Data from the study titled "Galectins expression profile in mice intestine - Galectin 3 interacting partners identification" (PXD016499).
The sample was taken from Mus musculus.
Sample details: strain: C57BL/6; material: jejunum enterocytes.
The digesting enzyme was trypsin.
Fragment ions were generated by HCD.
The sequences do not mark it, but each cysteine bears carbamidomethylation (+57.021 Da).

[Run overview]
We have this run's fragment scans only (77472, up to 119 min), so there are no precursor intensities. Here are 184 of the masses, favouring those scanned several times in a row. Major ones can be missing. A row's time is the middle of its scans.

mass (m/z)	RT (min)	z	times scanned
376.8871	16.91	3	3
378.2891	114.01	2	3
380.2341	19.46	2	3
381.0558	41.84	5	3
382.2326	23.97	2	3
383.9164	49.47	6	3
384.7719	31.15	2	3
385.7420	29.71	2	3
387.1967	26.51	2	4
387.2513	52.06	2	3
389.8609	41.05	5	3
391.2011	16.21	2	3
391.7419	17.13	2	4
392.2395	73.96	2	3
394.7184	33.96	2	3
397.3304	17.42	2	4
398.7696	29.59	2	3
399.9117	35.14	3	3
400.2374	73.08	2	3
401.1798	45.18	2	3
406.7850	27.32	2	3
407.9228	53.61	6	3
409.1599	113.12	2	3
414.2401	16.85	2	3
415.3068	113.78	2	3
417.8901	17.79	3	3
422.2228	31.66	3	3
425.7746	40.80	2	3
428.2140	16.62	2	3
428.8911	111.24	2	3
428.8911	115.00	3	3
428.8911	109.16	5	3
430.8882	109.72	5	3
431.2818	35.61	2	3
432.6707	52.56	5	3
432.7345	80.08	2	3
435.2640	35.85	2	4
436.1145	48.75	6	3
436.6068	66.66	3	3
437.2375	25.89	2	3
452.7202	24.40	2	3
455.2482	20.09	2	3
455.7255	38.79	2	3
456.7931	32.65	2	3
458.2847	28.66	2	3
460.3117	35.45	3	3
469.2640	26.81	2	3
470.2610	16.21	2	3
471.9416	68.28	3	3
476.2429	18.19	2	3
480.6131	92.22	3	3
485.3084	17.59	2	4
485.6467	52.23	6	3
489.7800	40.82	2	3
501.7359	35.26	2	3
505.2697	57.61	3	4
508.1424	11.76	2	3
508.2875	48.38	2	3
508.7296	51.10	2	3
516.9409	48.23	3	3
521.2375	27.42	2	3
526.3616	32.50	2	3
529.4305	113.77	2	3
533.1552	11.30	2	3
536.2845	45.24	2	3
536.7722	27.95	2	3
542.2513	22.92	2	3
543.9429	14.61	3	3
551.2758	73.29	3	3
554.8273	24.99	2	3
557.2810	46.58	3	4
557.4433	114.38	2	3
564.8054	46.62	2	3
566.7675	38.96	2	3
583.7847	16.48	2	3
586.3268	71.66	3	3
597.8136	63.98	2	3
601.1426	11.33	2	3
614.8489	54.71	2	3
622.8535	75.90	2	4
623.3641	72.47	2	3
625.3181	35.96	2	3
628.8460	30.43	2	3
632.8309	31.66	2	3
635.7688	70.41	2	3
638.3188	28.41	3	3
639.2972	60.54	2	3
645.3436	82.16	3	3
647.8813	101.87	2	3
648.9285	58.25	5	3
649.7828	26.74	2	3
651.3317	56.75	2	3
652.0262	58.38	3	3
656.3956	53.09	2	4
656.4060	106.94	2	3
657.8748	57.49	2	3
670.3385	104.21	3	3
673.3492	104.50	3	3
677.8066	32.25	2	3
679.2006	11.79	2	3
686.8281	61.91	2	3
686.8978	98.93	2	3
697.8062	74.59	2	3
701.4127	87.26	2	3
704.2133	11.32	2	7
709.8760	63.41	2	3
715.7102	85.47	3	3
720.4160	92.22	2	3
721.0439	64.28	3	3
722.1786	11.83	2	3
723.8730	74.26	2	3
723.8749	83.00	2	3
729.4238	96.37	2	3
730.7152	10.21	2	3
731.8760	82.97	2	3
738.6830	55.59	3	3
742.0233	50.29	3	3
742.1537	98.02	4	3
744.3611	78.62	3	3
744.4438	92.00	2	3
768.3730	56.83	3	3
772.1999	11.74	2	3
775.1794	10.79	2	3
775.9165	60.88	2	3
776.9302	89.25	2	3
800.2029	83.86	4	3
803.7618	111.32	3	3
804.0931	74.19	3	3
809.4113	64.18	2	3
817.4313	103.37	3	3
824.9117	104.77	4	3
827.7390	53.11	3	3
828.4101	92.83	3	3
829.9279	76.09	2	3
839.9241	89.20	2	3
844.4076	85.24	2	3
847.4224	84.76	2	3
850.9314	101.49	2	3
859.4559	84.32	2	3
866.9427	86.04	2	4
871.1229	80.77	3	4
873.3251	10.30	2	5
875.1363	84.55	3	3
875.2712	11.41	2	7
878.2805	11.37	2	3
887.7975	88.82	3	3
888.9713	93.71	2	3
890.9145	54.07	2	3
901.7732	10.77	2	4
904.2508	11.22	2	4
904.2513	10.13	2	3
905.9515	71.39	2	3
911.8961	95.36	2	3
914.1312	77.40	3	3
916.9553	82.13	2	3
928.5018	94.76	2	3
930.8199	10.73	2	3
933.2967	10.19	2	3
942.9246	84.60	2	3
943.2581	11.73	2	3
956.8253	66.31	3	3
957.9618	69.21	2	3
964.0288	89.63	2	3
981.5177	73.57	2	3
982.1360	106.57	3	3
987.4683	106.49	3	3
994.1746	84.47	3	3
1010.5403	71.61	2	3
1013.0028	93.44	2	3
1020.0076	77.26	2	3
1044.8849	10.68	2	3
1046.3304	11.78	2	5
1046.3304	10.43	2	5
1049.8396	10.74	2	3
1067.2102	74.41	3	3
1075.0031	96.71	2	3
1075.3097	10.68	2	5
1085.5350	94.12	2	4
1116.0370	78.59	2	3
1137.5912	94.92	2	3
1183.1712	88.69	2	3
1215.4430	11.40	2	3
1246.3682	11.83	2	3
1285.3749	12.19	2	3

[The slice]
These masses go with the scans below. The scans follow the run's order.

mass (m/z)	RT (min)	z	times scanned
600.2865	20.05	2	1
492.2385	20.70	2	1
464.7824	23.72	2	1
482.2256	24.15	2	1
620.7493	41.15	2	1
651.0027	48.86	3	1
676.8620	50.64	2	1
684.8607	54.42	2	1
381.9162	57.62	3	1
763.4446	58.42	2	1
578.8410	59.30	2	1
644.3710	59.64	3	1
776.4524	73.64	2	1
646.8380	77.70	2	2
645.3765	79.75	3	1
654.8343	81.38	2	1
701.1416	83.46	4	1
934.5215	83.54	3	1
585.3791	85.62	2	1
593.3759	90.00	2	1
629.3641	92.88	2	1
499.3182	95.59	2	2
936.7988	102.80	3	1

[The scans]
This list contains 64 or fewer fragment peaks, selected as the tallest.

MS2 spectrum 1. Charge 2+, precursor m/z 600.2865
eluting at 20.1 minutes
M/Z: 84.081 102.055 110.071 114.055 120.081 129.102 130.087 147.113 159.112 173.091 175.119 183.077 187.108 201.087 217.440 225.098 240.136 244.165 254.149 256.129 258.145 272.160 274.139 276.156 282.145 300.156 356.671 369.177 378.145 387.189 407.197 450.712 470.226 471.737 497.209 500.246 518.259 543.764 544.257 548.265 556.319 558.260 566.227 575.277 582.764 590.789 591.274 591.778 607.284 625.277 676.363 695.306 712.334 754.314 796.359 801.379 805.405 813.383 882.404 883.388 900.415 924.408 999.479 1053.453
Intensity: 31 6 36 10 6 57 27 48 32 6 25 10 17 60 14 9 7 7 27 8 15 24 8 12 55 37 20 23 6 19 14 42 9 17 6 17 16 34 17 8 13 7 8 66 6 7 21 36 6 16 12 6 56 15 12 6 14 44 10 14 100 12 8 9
Sequence: (ac)-ASVSTHGNQEK (0.99)
Annotated peaks:
y1 +K 147.113
y2 +E 276.156
y4 +NQ 518.259
y5 +G 575.277
y6 +H 712.334
y6++ 356.671
y7 +T 813.383
y7++ 407.197
y8 +S 900.415
y8++ 450.712
y9 +V 999.479
y9++ 500.246
y10++ +S 543.764
b1 +(ac)-A 114.055
b2 +S 201.087
b3 +V 300.156
b4 +S 387.189
b8 796.359
b9 +Q 924.408
b10 +E 1053.453
y1-H2O 129.102
y1-NH3 130.087
y2-H2O 258.145
y6-NH3 695.306
y8-H2O 882.404
y8-NH3 883.388
b2-H2O 183.077
b3-H2O 282.145
b4-H2O 369.177
b5-H2O 470.226
b6-H2O 607.284
a2 173.091
a3 272.160
p-H2O++ 591.274
p-NH3++ 591.778
internal SV-CO 159.112
internal SV 187.108
internal SVS-H2O 256.129
internal SVS 274.139
imm K-NH3 84.081
imm E 102.055
imm H 110.071

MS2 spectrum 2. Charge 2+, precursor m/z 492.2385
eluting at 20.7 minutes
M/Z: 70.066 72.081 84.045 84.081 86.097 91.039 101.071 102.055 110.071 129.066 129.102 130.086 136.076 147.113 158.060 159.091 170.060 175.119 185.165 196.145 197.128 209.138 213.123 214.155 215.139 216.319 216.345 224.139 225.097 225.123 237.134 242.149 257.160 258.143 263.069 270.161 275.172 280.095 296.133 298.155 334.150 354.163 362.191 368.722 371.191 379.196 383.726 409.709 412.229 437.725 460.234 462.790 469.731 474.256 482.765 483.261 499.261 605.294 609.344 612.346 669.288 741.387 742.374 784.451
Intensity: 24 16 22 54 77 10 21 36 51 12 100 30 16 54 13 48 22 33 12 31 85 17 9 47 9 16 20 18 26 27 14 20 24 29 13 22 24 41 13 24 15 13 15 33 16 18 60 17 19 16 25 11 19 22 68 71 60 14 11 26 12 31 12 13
Sequence: SHLM(ox)SHQK (0.60)
Annotated peaks:
y1 +K 147.113
y2 +Q 275.172
y3 +H 412.229
y4 +S 499.261
b2 +SH 225.097
y1-H2O 129.102
y1-NH3 130.086
y2-H2O 257.160
y2-NH3 258.143
y6-H2O++ 371.191
imm Q-NH3 84.045
imm K-NH3 84.081
imm L/I 86.097
imm Q 101.071
imm H 110.071

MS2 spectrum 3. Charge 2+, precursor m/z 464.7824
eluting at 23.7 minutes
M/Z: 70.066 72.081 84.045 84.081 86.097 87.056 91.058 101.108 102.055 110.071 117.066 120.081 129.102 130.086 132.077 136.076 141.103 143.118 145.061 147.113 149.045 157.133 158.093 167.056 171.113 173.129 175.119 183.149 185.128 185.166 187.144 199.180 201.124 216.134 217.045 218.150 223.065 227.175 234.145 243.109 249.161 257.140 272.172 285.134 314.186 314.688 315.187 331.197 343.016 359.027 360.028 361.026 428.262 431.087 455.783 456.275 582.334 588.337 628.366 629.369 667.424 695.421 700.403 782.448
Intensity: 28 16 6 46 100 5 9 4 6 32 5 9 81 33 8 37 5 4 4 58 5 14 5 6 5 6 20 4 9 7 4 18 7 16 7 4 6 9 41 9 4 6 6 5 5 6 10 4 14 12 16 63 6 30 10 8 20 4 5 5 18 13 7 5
Sequence: RLTGPGLSK (0.98)
Annotated peaks:
y1 +K 147.113
y2 +S 234.145
b4 428.262
b6 +PG 582.334
b7 +L 695.421
b8 +S 782.448
y1-H2O 129.102
y1-NH3 130.086
y2-H2O 216.134
a7 667.424
imm P 70.066
imm K-NH3 84.081
imm L/I 86.097
imm K 101.108

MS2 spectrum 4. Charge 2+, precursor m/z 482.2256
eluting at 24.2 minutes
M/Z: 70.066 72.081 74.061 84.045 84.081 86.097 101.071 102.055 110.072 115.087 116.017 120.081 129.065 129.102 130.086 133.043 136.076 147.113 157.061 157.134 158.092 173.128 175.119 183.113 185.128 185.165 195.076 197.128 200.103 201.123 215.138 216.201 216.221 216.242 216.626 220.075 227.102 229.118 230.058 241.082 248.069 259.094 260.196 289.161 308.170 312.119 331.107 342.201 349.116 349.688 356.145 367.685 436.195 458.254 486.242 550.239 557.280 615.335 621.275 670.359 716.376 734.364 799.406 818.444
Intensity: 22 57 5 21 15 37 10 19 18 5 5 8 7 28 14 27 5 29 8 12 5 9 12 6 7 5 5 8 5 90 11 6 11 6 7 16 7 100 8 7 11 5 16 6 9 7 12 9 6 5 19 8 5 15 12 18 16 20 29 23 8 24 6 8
Sequence: CSTPEEIK (0.98)
Annotated peaks:
y1 +K 147.113
y2 +I 260.196
y5 +PEE 615.335
y5++ 308.170
y6 +T 716.376
b2 +CS 248.069
b3 +T 349.116
y1-H2O 129.102
y1-NH3 130.086
y6-H2O++ 349.688
b2-H2O 230.058
b3-H2O 331.107
a1 133.043
a2 220.075
internal PEE 356.145
imm P 70.066
imm T 74.061
imm E-H2O 84.045
imm K-NH3 84.081
imm L/I 86.097
imm E 102.055

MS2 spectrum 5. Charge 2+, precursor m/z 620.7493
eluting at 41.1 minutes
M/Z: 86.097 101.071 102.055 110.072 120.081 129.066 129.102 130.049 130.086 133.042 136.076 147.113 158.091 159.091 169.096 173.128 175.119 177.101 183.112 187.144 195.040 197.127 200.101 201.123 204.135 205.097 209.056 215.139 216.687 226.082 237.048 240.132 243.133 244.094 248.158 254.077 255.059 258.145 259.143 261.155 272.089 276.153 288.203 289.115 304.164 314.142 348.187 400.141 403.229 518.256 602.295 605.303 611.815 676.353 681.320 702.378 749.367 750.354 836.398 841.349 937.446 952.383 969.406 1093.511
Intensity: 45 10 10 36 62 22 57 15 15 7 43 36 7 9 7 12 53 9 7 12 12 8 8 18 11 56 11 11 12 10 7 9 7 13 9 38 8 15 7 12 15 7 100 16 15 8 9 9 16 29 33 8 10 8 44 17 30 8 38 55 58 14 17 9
Sequence: (ac)-NDQCYDDIR (0.85)
Annotated peaks:
y1 +R 175.119
y2 +I 288.203
y3 +D 403.229
y4 +D 518.256
y5 +Y 681.320
y6 +C 841.349
y7 +Q 969.406
b2 +(ac)-ND 272.089
b3 +Q 400.141
y1-NH3 158.091
y7-NH3 952.383
b2-H2O 254.077
b2-NH3 255.059
a1 129.066
a2 244.094
imm L/I 86.097
imm Q 101.071
imm C(cam) 133.042
imm Y 136.076

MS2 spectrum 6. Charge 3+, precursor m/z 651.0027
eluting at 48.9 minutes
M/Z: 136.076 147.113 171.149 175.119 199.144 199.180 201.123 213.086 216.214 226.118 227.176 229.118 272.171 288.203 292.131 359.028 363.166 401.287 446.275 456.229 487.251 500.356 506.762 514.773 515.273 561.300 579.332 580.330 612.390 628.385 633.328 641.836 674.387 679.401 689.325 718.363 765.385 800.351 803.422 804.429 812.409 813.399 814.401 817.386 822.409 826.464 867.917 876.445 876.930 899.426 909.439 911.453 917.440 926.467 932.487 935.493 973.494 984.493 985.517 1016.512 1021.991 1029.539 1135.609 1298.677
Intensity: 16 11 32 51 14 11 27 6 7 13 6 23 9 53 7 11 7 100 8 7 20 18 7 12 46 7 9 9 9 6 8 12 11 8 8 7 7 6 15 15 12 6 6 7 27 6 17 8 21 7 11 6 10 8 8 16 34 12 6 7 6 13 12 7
Sequence: VVETSHYTVLGDAFKER (0.99)
Annotated peaks:
y1 +R 175.119
y4 +FKE 579.332
y6 +DA 765.385
y7 +G 822.409
y8 +L 935.493
y10 +TV 1135.609
y11 +Y 1298.677
y12++ +H 718.363
y14++ +TS 812.409
y15++ +E 876.930
y16++ +V 926.467
b2 +VV 199.144
b8 917.440
b9 +V 1016.512
y5-NH3 633.328
y15-H2O++ 867.917
b8-H2O 899.426
a2 171.149
imm Y 136.076

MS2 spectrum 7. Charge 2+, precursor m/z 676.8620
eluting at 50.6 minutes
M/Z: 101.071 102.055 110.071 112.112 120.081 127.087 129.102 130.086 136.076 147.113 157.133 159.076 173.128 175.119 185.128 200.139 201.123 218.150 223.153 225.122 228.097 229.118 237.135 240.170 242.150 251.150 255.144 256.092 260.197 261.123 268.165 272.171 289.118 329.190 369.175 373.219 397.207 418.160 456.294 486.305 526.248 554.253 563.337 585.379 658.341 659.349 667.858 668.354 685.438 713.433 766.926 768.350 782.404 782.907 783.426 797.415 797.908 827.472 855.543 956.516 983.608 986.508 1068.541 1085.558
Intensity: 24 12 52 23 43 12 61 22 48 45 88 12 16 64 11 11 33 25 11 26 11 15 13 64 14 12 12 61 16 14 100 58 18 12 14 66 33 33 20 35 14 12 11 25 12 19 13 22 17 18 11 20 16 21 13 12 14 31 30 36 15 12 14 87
Sequence: (+26)-LQEENQVITPR (0.90)
Annotated peaks:
y1 +R 175.119
y2 +P 272.171
y3 +T 373.219
y4 +I 486.305
y6 +QV 713.433
y7 +N 827.472
y8 +E 956.516
y9 +E 1085.558
b2 +(+26)-LQ 268.165
b3 +E 397.207
b4 +E 526.248
b6 +NQ 768.350
y2-NH3 255.144
a1 112.112
a2 240.170
p-H2O++ 667.858
p-NH3++ 668.354
imm Q 101.071
imm E 102.055

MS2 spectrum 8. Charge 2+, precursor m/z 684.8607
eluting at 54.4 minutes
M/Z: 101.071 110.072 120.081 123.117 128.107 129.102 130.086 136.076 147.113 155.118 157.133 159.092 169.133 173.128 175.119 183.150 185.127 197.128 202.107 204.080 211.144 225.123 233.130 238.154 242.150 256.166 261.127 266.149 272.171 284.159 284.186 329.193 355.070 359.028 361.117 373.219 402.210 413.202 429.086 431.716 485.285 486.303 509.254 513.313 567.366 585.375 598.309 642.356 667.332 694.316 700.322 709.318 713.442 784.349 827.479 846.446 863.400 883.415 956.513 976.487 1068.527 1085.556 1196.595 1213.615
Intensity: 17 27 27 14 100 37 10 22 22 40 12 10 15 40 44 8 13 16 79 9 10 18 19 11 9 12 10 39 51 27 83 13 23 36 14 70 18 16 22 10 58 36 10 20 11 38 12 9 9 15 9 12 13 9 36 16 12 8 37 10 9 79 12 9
Relative to scan 7, this peptide measures about 16.00 Da heavier. Recurring here: scan 7's y1, y2, y3, y4, y7, y8 and y9. Moved by the same mass: that scan's b2 to 284.159, b3 to 413.202, b6 to 784.349.
Sequence: (ac)-LQEENQVITPR (0.90)
Annotated peaks:
y1 +R 175.119
y2 +P 272.171
y3 +T 373.219
y4 +I 486.303
y5 +V 585.375
y7 +NQ 827.479
y8 +E 956.513
y9 +E 1085.556
y10 +Q 1213.615
b2 +(ac)-LQ 284.159
b3 +E 413.202
b6 +ENQ 784.349
b7 +V 883.415
y5-H2O 567.366
y5-H2O++ 284.186
y9-NH3 1068.527
y10-NH3 1196.595
y10-H2O++ 598.309
b2-H2O 266.149
a1 128.107
a2 256.166
imm Q 101.071

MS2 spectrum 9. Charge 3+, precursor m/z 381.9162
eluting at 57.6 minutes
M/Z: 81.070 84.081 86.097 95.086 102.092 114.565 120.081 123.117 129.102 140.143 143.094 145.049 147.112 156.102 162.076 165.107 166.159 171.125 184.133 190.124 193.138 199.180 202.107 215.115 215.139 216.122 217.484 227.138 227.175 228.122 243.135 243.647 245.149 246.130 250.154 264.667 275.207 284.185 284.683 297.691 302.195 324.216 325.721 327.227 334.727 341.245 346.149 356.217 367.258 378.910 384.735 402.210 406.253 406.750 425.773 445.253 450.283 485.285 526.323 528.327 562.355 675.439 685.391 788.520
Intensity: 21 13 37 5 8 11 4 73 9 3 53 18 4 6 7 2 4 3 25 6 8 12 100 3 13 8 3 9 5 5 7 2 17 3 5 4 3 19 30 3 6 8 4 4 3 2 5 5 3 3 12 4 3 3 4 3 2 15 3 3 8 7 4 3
Sequence: ILEIISSLKK (0.90)
Annotated peaks:
y1 +K 147.112
y2 +K 275.207
y5 +SSL 562.355
y6 +I 675.439
y7 +I 788.520
b2 +IL 227.175
b3 +E 356.217
y1-H2O 129.102
y8-H2O++ 450.283
a2 199.180
imm K-NH3 84.081
imm L/I 86.097

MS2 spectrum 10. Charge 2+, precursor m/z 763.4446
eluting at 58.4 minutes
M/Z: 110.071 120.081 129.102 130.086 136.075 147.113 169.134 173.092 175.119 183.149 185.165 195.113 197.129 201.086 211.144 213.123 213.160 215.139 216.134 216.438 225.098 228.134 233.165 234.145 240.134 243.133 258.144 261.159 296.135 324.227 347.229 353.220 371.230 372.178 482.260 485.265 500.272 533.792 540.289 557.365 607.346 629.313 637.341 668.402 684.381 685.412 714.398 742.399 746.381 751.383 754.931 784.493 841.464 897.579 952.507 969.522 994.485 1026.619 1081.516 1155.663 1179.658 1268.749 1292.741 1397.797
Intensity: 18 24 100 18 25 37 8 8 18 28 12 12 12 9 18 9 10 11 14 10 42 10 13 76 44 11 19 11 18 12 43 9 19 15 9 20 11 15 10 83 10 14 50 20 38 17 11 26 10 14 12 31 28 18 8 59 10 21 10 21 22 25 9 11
Sequence: KELEEIVQPIISK (0.99)
Annotated peaks:
y1 +K 147.113
y2 +S 234.145
y3 +I 347.229
y5 +PI 557.365
y7 +VQ 784.493
y8 +I 897.579
y9 +E 1026.619
y10 +E 1155.663
y11 +L 1268.749
y12 +E 1397.797
b2 +KE 258.144
b3 +L 371.230
b4 +E 500.272
b5 +E 629.313
b6 +I 742.399
b7 +V 841.464
b8 +Q 969.522
b8++ 485.265
b9++ +P 533.792
b10 +I 1179.658
b11 +I 1292.741
y1-H2O 129.102
y1-NH3 130.086
y2-H2O 216.134
y6-NH3 668.402
b2-H2O 240.134
b3-H2O 353.220
b4-H2O 482.260
b8-NH3 952.507
a6 714.398
p-NH3++ 754.931
internal PI-CO 183.149
internal IV-CO 185.165
internal PI 211.144
internal IV 213.160
internal EL-CO 215.139
internal VQ 228.134
internal EL 243.133
internal PII 324.227
internal ELE 372.178

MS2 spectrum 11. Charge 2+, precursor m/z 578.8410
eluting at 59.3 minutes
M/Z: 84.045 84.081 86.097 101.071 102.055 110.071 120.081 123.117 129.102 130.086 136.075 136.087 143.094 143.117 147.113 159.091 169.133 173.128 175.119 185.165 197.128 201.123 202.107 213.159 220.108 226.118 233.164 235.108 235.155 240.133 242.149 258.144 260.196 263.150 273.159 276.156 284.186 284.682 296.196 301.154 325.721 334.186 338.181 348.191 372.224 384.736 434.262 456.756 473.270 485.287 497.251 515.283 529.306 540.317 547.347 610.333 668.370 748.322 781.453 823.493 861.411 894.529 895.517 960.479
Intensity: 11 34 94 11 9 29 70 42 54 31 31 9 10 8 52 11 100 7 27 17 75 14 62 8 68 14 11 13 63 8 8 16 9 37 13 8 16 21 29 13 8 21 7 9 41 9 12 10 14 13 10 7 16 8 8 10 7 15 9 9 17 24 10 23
Sequence: (+26)-VHAYIISSLK (0.50)
Annotated peaks:
y1 +K 147.113
y2 +L 260.196
y4 +SS 434.262
y5 +I 547.347
y7 +YI 823.493
y8 +A 894.529
b2 +(+26)-VH 263.150
b3 +A 334.186
b4 +Y 497.251
b5 +I 610.333
y1-H2O 129.102
y1-NH3 130.086
a2 235.155
internal AYI 348.191
imm K-NH3 84.081
imm L/I 86.097
imm H 110.071
imm Y 136.075

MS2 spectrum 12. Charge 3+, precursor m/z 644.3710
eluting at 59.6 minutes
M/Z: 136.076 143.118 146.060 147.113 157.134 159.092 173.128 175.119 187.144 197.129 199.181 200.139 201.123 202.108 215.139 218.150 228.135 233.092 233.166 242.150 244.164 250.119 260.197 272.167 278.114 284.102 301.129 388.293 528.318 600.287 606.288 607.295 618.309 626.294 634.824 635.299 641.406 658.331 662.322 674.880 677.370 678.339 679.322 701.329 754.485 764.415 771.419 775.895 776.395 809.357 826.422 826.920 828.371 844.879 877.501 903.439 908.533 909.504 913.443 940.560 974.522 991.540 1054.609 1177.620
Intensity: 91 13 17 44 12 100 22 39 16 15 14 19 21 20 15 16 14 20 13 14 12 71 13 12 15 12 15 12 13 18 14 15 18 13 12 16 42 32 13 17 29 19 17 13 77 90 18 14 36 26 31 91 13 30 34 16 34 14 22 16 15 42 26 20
Sequence: KQITGLLWNLSSSDKLK (0.99)
Annotated peaks:
y1 +K 147.113
y2 +L 260.197
y3 +K 388.293
y7 764.415
y8 +L 877.501
y9 +N 991.540
y10 +W 1177.620
b5 528.318
b6 +L 641.406
b7 +L 754.485
b8 +W 940.560
b9 +N 1054.609
y9-NH3 974.522
imm W 159.092

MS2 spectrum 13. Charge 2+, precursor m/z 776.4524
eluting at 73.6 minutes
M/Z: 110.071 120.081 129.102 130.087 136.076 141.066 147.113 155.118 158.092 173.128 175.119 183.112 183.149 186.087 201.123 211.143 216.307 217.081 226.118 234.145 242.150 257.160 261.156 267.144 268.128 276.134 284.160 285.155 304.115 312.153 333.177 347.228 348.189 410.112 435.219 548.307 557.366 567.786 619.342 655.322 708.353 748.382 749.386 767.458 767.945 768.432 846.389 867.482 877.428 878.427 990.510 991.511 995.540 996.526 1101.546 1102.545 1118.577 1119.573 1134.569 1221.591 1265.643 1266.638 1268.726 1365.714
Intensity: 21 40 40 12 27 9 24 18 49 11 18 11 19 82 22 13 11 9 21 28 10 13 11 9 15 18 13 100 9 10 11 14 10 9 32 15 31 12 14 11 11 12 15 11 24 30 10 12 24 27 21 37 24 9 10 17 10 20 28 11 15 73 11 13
Sequence: (+26)-KELEEIVQPIISK (0.45)
Annotated peaks:
y1 +K 147.113
y2 +S 234.145
y3 +I 347.228
y5 +PI 557.366
b1 +(+26)-K 155.118
b2 +E 284.160
b5 +LEE 655.322
b7 +IV 867.482
b8 +Q 995.540
y1-H2O 129.102
y1-NH3 130.087
p-NH3++ 767.945

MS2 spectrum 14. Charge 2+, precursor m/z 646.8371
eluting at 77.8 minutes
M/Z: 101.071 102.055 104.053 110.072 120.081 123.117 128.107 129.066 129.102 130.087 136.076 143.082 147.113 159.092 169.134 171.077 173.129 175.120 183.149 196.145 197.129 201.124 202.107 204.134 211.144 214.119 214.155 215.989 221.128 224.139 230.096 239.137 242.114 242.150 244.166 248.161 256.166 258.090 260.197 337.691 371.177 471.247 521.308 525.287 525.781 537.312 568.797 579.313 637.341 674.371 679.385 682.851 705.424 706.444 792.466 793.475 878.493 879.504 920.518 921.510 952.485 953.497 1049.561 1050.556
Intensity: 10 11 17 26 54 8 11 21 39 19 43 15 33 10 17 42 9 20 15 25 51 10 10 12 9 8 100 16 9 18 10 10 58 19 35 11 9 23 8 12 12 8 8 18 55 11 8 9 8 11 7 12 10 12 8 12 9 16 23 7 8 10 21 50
Sequence: (+26)-SGAMSQALNFIK (0.75)
Annotated peaks:
y1 +K 147.113
y2 +I 260.197
y4 +NF 521.308
y6 +AL 705.424
y8 +SQ 920.518
b2 +(+26)-SG 171.077
b3 +A 242.114
y1-H2O 129.102
y1-NH3 130.087
a2 143.082
a3 214.119
imm Q 101.071
imm M 104.053
imm F 120.081

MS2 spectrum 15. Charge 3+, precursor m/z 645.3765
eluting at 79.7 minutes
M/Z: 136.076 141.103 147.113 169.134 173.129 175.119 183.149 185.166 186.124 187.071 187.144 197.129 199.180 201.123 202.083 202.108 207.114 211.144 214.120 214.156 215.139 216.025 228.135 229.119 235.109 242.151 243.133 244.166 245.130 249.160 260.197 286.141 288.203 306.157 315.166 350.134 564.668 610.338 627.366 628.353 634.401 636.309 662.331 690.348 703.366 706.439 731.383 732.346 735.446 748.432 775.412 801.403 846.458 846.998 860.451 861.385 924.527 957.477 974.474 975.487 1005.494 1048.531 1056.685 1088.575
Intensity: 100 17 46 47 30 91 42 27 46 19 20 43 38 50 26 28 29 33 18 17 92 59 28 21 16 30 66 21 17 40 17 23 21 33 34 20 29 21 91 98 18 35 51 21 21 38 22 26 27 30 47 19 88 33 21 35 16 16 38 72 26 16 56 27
Sequence: IEPVSNTHPLLVFINLK (0.99)
Annotated peaks:
y1 +K 147.113
y2 +L 260.197
y4++ +IN 244.166
y5 +F 634.401
y9 1056.685
y13++ 748.432
y15+++ +PV 564.668
b2 +IE 243.133
b9 975.487
b10 +L 1088.575
b9-H2O 957.477
a2 215.139

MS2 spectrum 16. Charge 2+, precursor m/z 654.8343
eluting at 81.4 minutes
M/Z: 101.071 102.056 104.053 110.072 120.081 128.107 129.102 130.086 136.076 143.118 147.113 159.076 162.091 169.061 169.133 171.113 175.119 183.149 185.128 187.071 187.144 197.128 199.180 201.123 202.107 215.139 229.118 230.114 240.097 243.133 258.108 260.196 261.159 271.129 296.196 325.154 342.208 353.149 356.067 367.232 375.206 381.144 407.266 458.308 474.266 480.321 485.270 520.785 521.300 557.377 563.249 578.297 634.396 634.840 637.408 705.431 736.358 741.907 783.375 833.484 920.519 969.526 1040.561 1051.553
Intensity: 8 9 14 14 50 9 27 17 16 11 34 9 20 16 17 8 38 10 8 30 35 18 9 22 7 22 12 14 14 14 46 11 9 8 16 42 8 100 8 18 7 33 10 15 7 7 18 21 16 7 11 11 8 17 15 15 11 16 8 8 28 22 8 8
Sequence: (ac)-SGAMSQALNFIK (0.80)
Annotated peaks:
y1 +K 147.113
y2 +I 260.196
y3 +F 407.266
y4 +N 521.300
y5 +L 634.396
y6 +A 705.431
y7 +Q 833.484
y8 +S 920.519
y9 +M 1051.553
b2 +(ac)-SG 187.071
b3 +A 258.108
y1-H2O 129.102
y1-NH3 130.086
b2-H2O 169.061
b3-H2O 240.097
a1 102.056
a2 159.076
a3 230.114
imm Q 101.071
imm M 104.053
imm F 120.081

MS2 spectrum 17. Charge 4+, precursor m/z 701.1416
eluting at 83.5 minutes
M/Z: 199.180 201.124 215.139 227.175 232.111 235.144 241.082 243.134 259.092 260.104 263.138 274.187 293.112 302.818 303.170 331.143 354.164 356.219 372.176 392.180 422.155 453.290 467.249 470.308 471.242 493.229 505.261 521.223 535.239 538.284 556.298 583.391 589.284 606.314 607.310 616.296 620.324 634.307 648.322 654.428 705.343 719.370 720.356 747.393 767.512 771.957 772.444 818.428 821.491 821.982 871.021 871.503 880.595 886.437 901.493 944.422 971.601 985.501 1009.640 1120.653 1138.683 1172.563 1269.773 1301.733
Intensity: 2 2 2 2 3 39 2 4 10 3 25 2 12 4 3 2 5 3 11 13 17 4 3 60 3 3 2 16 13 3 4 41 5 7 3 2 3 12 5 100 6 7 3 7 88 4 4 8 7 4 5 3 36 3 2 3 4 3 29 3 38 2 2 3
Sequence: CVAVGPGGYTVVVCIGQIVLLKDQKK (0.90)
Annotated peaks:
y11 1269.773
y13++ +CI 771.957
y14++ +V 821.491
y15++ +V 871.021
y21+++ 772.444
b2 +CV 260.104
b3 +A 331.143
b10-H2O 944.422
a2 232.111
Further peaks fit a co-eluting peptide: VYEELLAIPVVR (2+, m/z 700.91): b2 263.138, y2 274.187, b3 392.180, y4 470.308, b4 521.223, y5 583.391, b5 634.307, y6 654.428, b6 747.393, y7 767.512, b7 818.428, y8 880.595, y9 1009.640, y10 1138.683

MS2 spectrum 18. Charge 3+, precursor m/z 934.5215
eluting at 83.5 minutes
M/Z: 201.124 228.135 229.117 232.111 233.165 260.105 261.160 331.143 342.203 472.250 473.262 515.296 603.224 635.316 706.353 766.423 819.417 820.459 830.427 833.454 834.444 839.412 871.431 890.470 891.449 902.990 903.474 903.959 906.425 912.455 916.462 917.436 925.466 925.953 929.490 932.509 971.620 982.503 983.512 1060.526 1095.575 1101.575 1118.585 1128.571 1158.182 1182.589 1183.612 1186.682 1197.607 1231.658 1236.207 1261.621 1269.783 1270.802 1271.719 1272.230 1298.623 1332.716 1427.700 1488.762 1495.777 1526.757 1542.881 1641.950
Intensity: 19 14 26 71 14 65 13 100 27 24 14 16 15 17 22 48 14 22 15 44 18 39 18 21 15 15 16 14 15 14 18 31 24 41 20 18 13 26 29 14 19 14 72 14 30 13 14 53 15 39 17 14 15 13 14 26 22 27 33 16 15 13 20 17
The same neutral mass as scan 17, at another charge and at about the same time. The peaks in common include scan 17's b2, b3 and y11.
Sequence: CVAVGPGGYTVVVCIGQIVLLKDQKK (0.90)
Annotated peaks:
y8 971.620
y11 +GQI 1269.783
y13 +CI 1542.881
y14 +V 1641.950
y22++ 1186.682
y23++ +V 1236.207
y24++ +A 1271.719
b2 +CV 260.105
b3 +A 331.143
a2 232.111
internal AVG 228.135
y24++ isotope 1272.230

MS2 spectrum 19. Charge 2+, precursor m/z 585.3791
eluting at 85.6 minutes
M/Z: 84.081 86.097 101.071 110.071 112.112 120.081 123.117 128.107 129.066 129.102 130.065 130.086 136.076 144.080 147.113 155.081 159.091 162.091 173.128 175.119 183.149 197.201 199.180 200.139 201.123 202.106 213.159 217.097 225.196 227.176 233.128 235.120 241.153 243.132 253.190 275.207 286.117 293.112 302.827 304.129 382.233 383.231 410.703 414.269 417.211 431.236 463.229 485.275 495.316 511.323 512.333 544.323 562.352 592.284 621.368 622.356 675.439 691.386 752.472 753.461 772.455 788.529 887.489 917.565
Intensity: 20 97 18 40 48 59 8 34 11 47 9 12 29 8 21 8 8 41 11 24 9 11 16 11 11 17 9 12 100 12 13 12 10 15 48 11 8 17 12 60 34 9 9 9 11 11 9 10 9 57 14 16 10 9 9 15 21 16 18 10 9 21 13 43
Against scan 9, the neutral mass is about 26.02 Da heavier. The peaks in common include that scan's y1, y2, y5, y6 and y7. Moved by the same mass: scan 9's b2 to 253.190, b3 to 382.233.
Sequence: (+26)-ILEIISSLKK (0.75)
Annotated peaks:
y1 +K 147.113
y2 +K 275.207
y5 +SSL 562.352
y6 +I 675.439
y7 +I 788.529
y8 +E 917.565
b2 +(+26)-IL 253.190
b3 +E 382.233
b4 +I 495.316
y1-H2O 129.102
y1-NH3 130.086
a1 112.112
a2 225.196
imm K-NH3 84.081
imm L/I 86.097

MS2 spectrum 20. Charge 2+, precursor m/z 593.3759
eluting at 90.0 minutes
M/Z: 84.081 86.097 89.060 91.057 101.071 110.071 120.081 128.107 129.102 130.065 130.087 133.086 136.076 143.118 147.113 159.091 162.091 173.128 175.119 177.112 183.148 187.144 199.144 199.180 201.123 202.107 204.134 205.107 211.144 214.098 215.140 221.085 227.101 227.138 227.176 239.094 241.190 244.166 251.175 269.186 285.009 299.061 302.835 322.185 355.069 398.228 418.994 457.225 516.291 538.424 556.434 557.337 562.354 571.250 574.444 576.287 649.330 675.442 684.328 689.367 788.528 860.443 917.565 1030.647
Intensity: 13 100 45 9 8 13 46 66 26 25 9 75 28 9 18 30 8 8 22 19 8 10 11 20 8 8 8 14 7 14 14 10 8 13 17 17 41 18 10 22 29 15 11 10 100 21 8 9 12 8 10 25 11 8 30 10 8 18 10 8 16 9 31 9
Relative to scan 9, the neutral mass is about 42.01 Da heavier. Shared peaks include that scan's y1, y5, y6 and y7. Moved by the same mass: that scan's b2 to 269.186, b3 to 398.228.
Sequence: (ac)-ILEIISSLKK (0.80)
Annotated peaks:
y1 +K 147.113
y5 562.354
y6 +I 675.442
y7 +I 788.528
y8 +E 917.565
y9 +L 1030.647
b2 +(ac)-IL 269.186
b3 +E 398.228
y1-H2O 129.102
y1-NH3 130.087
b2-H2O 251.175
a1 128.107
a2 241.190
imm K-NH3 84.081
imm L/I 86.097

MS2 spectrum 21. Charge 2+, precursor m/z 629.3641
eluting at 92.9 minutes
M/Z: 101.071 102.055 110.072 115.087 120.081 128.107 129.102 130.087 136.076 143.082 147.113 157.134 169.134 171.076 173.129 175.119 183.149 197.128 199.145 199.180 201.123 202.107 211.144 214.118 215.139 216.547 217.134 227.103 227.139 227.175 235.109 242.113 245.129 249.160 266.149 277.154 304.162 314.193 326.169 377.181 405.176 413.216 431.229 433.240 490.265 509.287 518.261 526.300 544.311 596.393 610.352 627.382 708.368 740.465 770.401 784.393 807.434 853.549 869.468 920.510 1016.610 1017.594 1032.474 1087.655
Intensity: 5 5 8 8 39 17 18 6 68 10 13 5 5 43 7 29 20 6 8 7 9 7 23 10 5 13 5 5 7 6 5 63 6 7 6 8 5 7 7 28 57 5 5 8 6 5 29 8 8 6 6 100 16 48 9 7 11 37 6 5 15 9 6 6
Sequence: (+26)-SGAYLIPLLER (0.85)
Annotated peaks:
y1 +R 175.119
y2 +E 304.162
y5 +PLL 627.382
y5++ 314.193
y6 +I 740.465
y7 +L 853.549
y8 +Y 1016.610
y9 +A 1087.655
b2 +(+26)-SG 171.076
b3 +A 242.113
b4 +Y 405.176
b5 +L 518.261
y5-NH3 610.352
a2 143.082
a3 214.118
a4 377.181
a5 490.265
internal IP-CO 183.149
internal LI-CO 199.180
internal IP 211.144
internal LI 227.175
internal AY 235.109
internal YL-CO 249.160
internal YL 277.154
imm E 102.055
imm Y 136.076

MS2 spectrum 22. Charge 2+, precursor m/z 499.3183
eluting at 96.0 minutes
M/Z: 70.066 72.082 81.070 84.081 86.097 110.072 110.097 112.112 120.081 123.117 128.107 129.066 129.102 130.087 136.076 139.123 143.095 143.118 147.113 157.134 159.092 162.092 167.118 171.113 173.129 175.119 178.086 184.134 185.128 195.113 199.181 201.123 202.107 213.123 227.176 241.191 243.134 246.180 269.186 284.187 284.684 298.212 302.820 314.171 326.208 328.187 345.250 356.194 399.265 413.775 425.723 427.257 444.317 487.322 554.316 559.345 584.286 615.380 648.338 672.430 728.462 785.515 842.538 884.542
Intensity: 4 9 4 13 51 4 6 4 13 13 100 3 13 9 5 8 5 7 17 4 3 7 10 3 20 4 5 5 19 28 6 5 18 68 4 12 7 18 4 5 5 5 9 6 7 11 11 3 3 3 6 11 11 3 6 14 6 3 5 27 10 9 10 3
Sequence: (ac)-LGILDVVVK (0.85)
Annotated peaks:
y1 +K 147.113
y2 +V 246.180
y3 +V 345.250
y4 +V 444.317
y5 +D 559.345
y6 +L 672.430
y7 +I 785.515
y8 +G 842.538
b2 +(ac)-LG 213.123
b3 +I 326.208
b5 +LD 554.316
y1-H2O 129.102
y1-NH3 130.087
b2-H2O 195.113
a1 128.107
a2 185.128
a3 298.212
internal GI-CO 143.118
internal GI 171.113
internal IL-CO 199.181
internal IL 227.176
internal DVV 314.171
internal LDV 328.187
internal LDVV 427.257
imm V 72.082
imm K-NH3 84.081
imm L/I 86.097

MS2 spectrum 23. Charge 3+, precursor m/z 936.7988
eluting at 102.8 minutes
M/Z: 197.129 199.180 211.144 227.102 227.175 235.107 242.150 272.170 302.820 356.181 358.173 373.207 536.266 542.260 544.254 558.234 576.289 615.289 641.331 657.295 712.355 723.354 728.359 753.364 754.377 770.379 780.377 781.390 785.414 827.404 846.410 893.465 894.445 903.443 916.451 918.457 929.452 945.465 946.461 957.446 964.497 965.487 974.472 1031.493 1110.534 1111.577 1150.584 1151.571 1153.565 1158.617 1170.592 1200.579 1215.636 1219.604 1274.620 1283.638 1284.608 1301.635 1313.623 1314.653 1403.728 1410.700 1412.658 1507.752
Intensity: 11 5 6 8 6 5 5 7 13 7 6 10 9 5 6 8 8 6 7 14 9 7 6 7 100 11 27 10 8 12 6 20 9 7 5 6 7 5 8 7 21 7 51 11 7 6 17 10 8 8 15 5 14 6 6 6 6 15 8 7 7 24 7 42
Sequence: QYHEVIGFPVMPPYWALGFQLCR (0.99)
Annotated peaks:
y4 576.289
y5 +F 723.354
y6 +G 780.377
y7 +L 893.465
y8 +A 964.497
y9 +W 1150.584
y10 +Y 1313.623
y11 +P 1410.700
y12 +P 1507.752
y12++ 754.377
b4 558.234
b5 +V 657.295
b6 +I 770.379
b7 +G 827.404
b8 +F 974.472
b9++ +P 536.266
b10 +V 1170.592
b11 +M 1301.635
b6-NH3 753.364
b8-NH3 957.446
b10-NH3 1153.565
b11-H2O 1283.638
b11-NH3 1284.608
internal PV 197.129
internal QL 242.150
internal PPY 358.173
internal PPYW 544.254
internal PPYWA 615.289

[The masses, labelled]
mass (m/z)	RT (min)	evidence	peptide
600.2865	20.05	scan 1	(ac)-ASVSTHGNQEK
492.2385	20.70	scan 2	SHLM(ox)SHQK (uncertain)
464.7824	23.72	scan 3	RLTGPGLSK
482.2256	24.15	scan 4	CSTPEEIK
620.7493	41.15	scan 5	(ac)-NDQCYDDIR
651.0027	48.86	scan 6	VVETSHYTVLGDAFKER
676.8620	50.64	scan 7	(+26)-LQEENQVITPR
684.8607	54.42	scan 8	(ac)-LQEENQVITPR
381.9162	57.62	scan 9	ILEIISSLKK
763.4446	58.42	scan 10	KELEEIVQPIISK
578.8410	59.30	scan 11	(+26)-VHAYIISSLK (uncertain)
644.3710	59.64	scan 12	KQITGLLWNLSSSDKLK
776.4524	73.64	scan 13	(+26)-KELEEIVQPIISK (only a guess)
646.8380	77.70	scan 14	(+26)-SGAMSQALNFIK (uncertain)
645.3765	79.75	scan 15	IEPVSNTHPLLVFINLK
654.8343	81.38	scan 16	(ac)-SGAMSQALNFIK (uncertain)
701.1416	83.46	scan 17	CVAVGPGGYTVVVCIGQIVLLKDQKK
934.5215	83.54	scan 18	CVAVGPGGYTVVVCIGQIVLLKDQKK
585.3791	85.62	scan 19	(+26)-ILEIISSLKK (uncertain)
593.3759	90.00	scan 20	(ac)-ILEIISSLKK (uncertain)
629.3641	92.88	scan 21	(+26)-SGAYLIPLLER
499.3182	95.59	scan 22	(ac)-LGILDVVVK
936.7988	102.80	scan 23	QYHEVIGFPVMPPYWALGFQLCR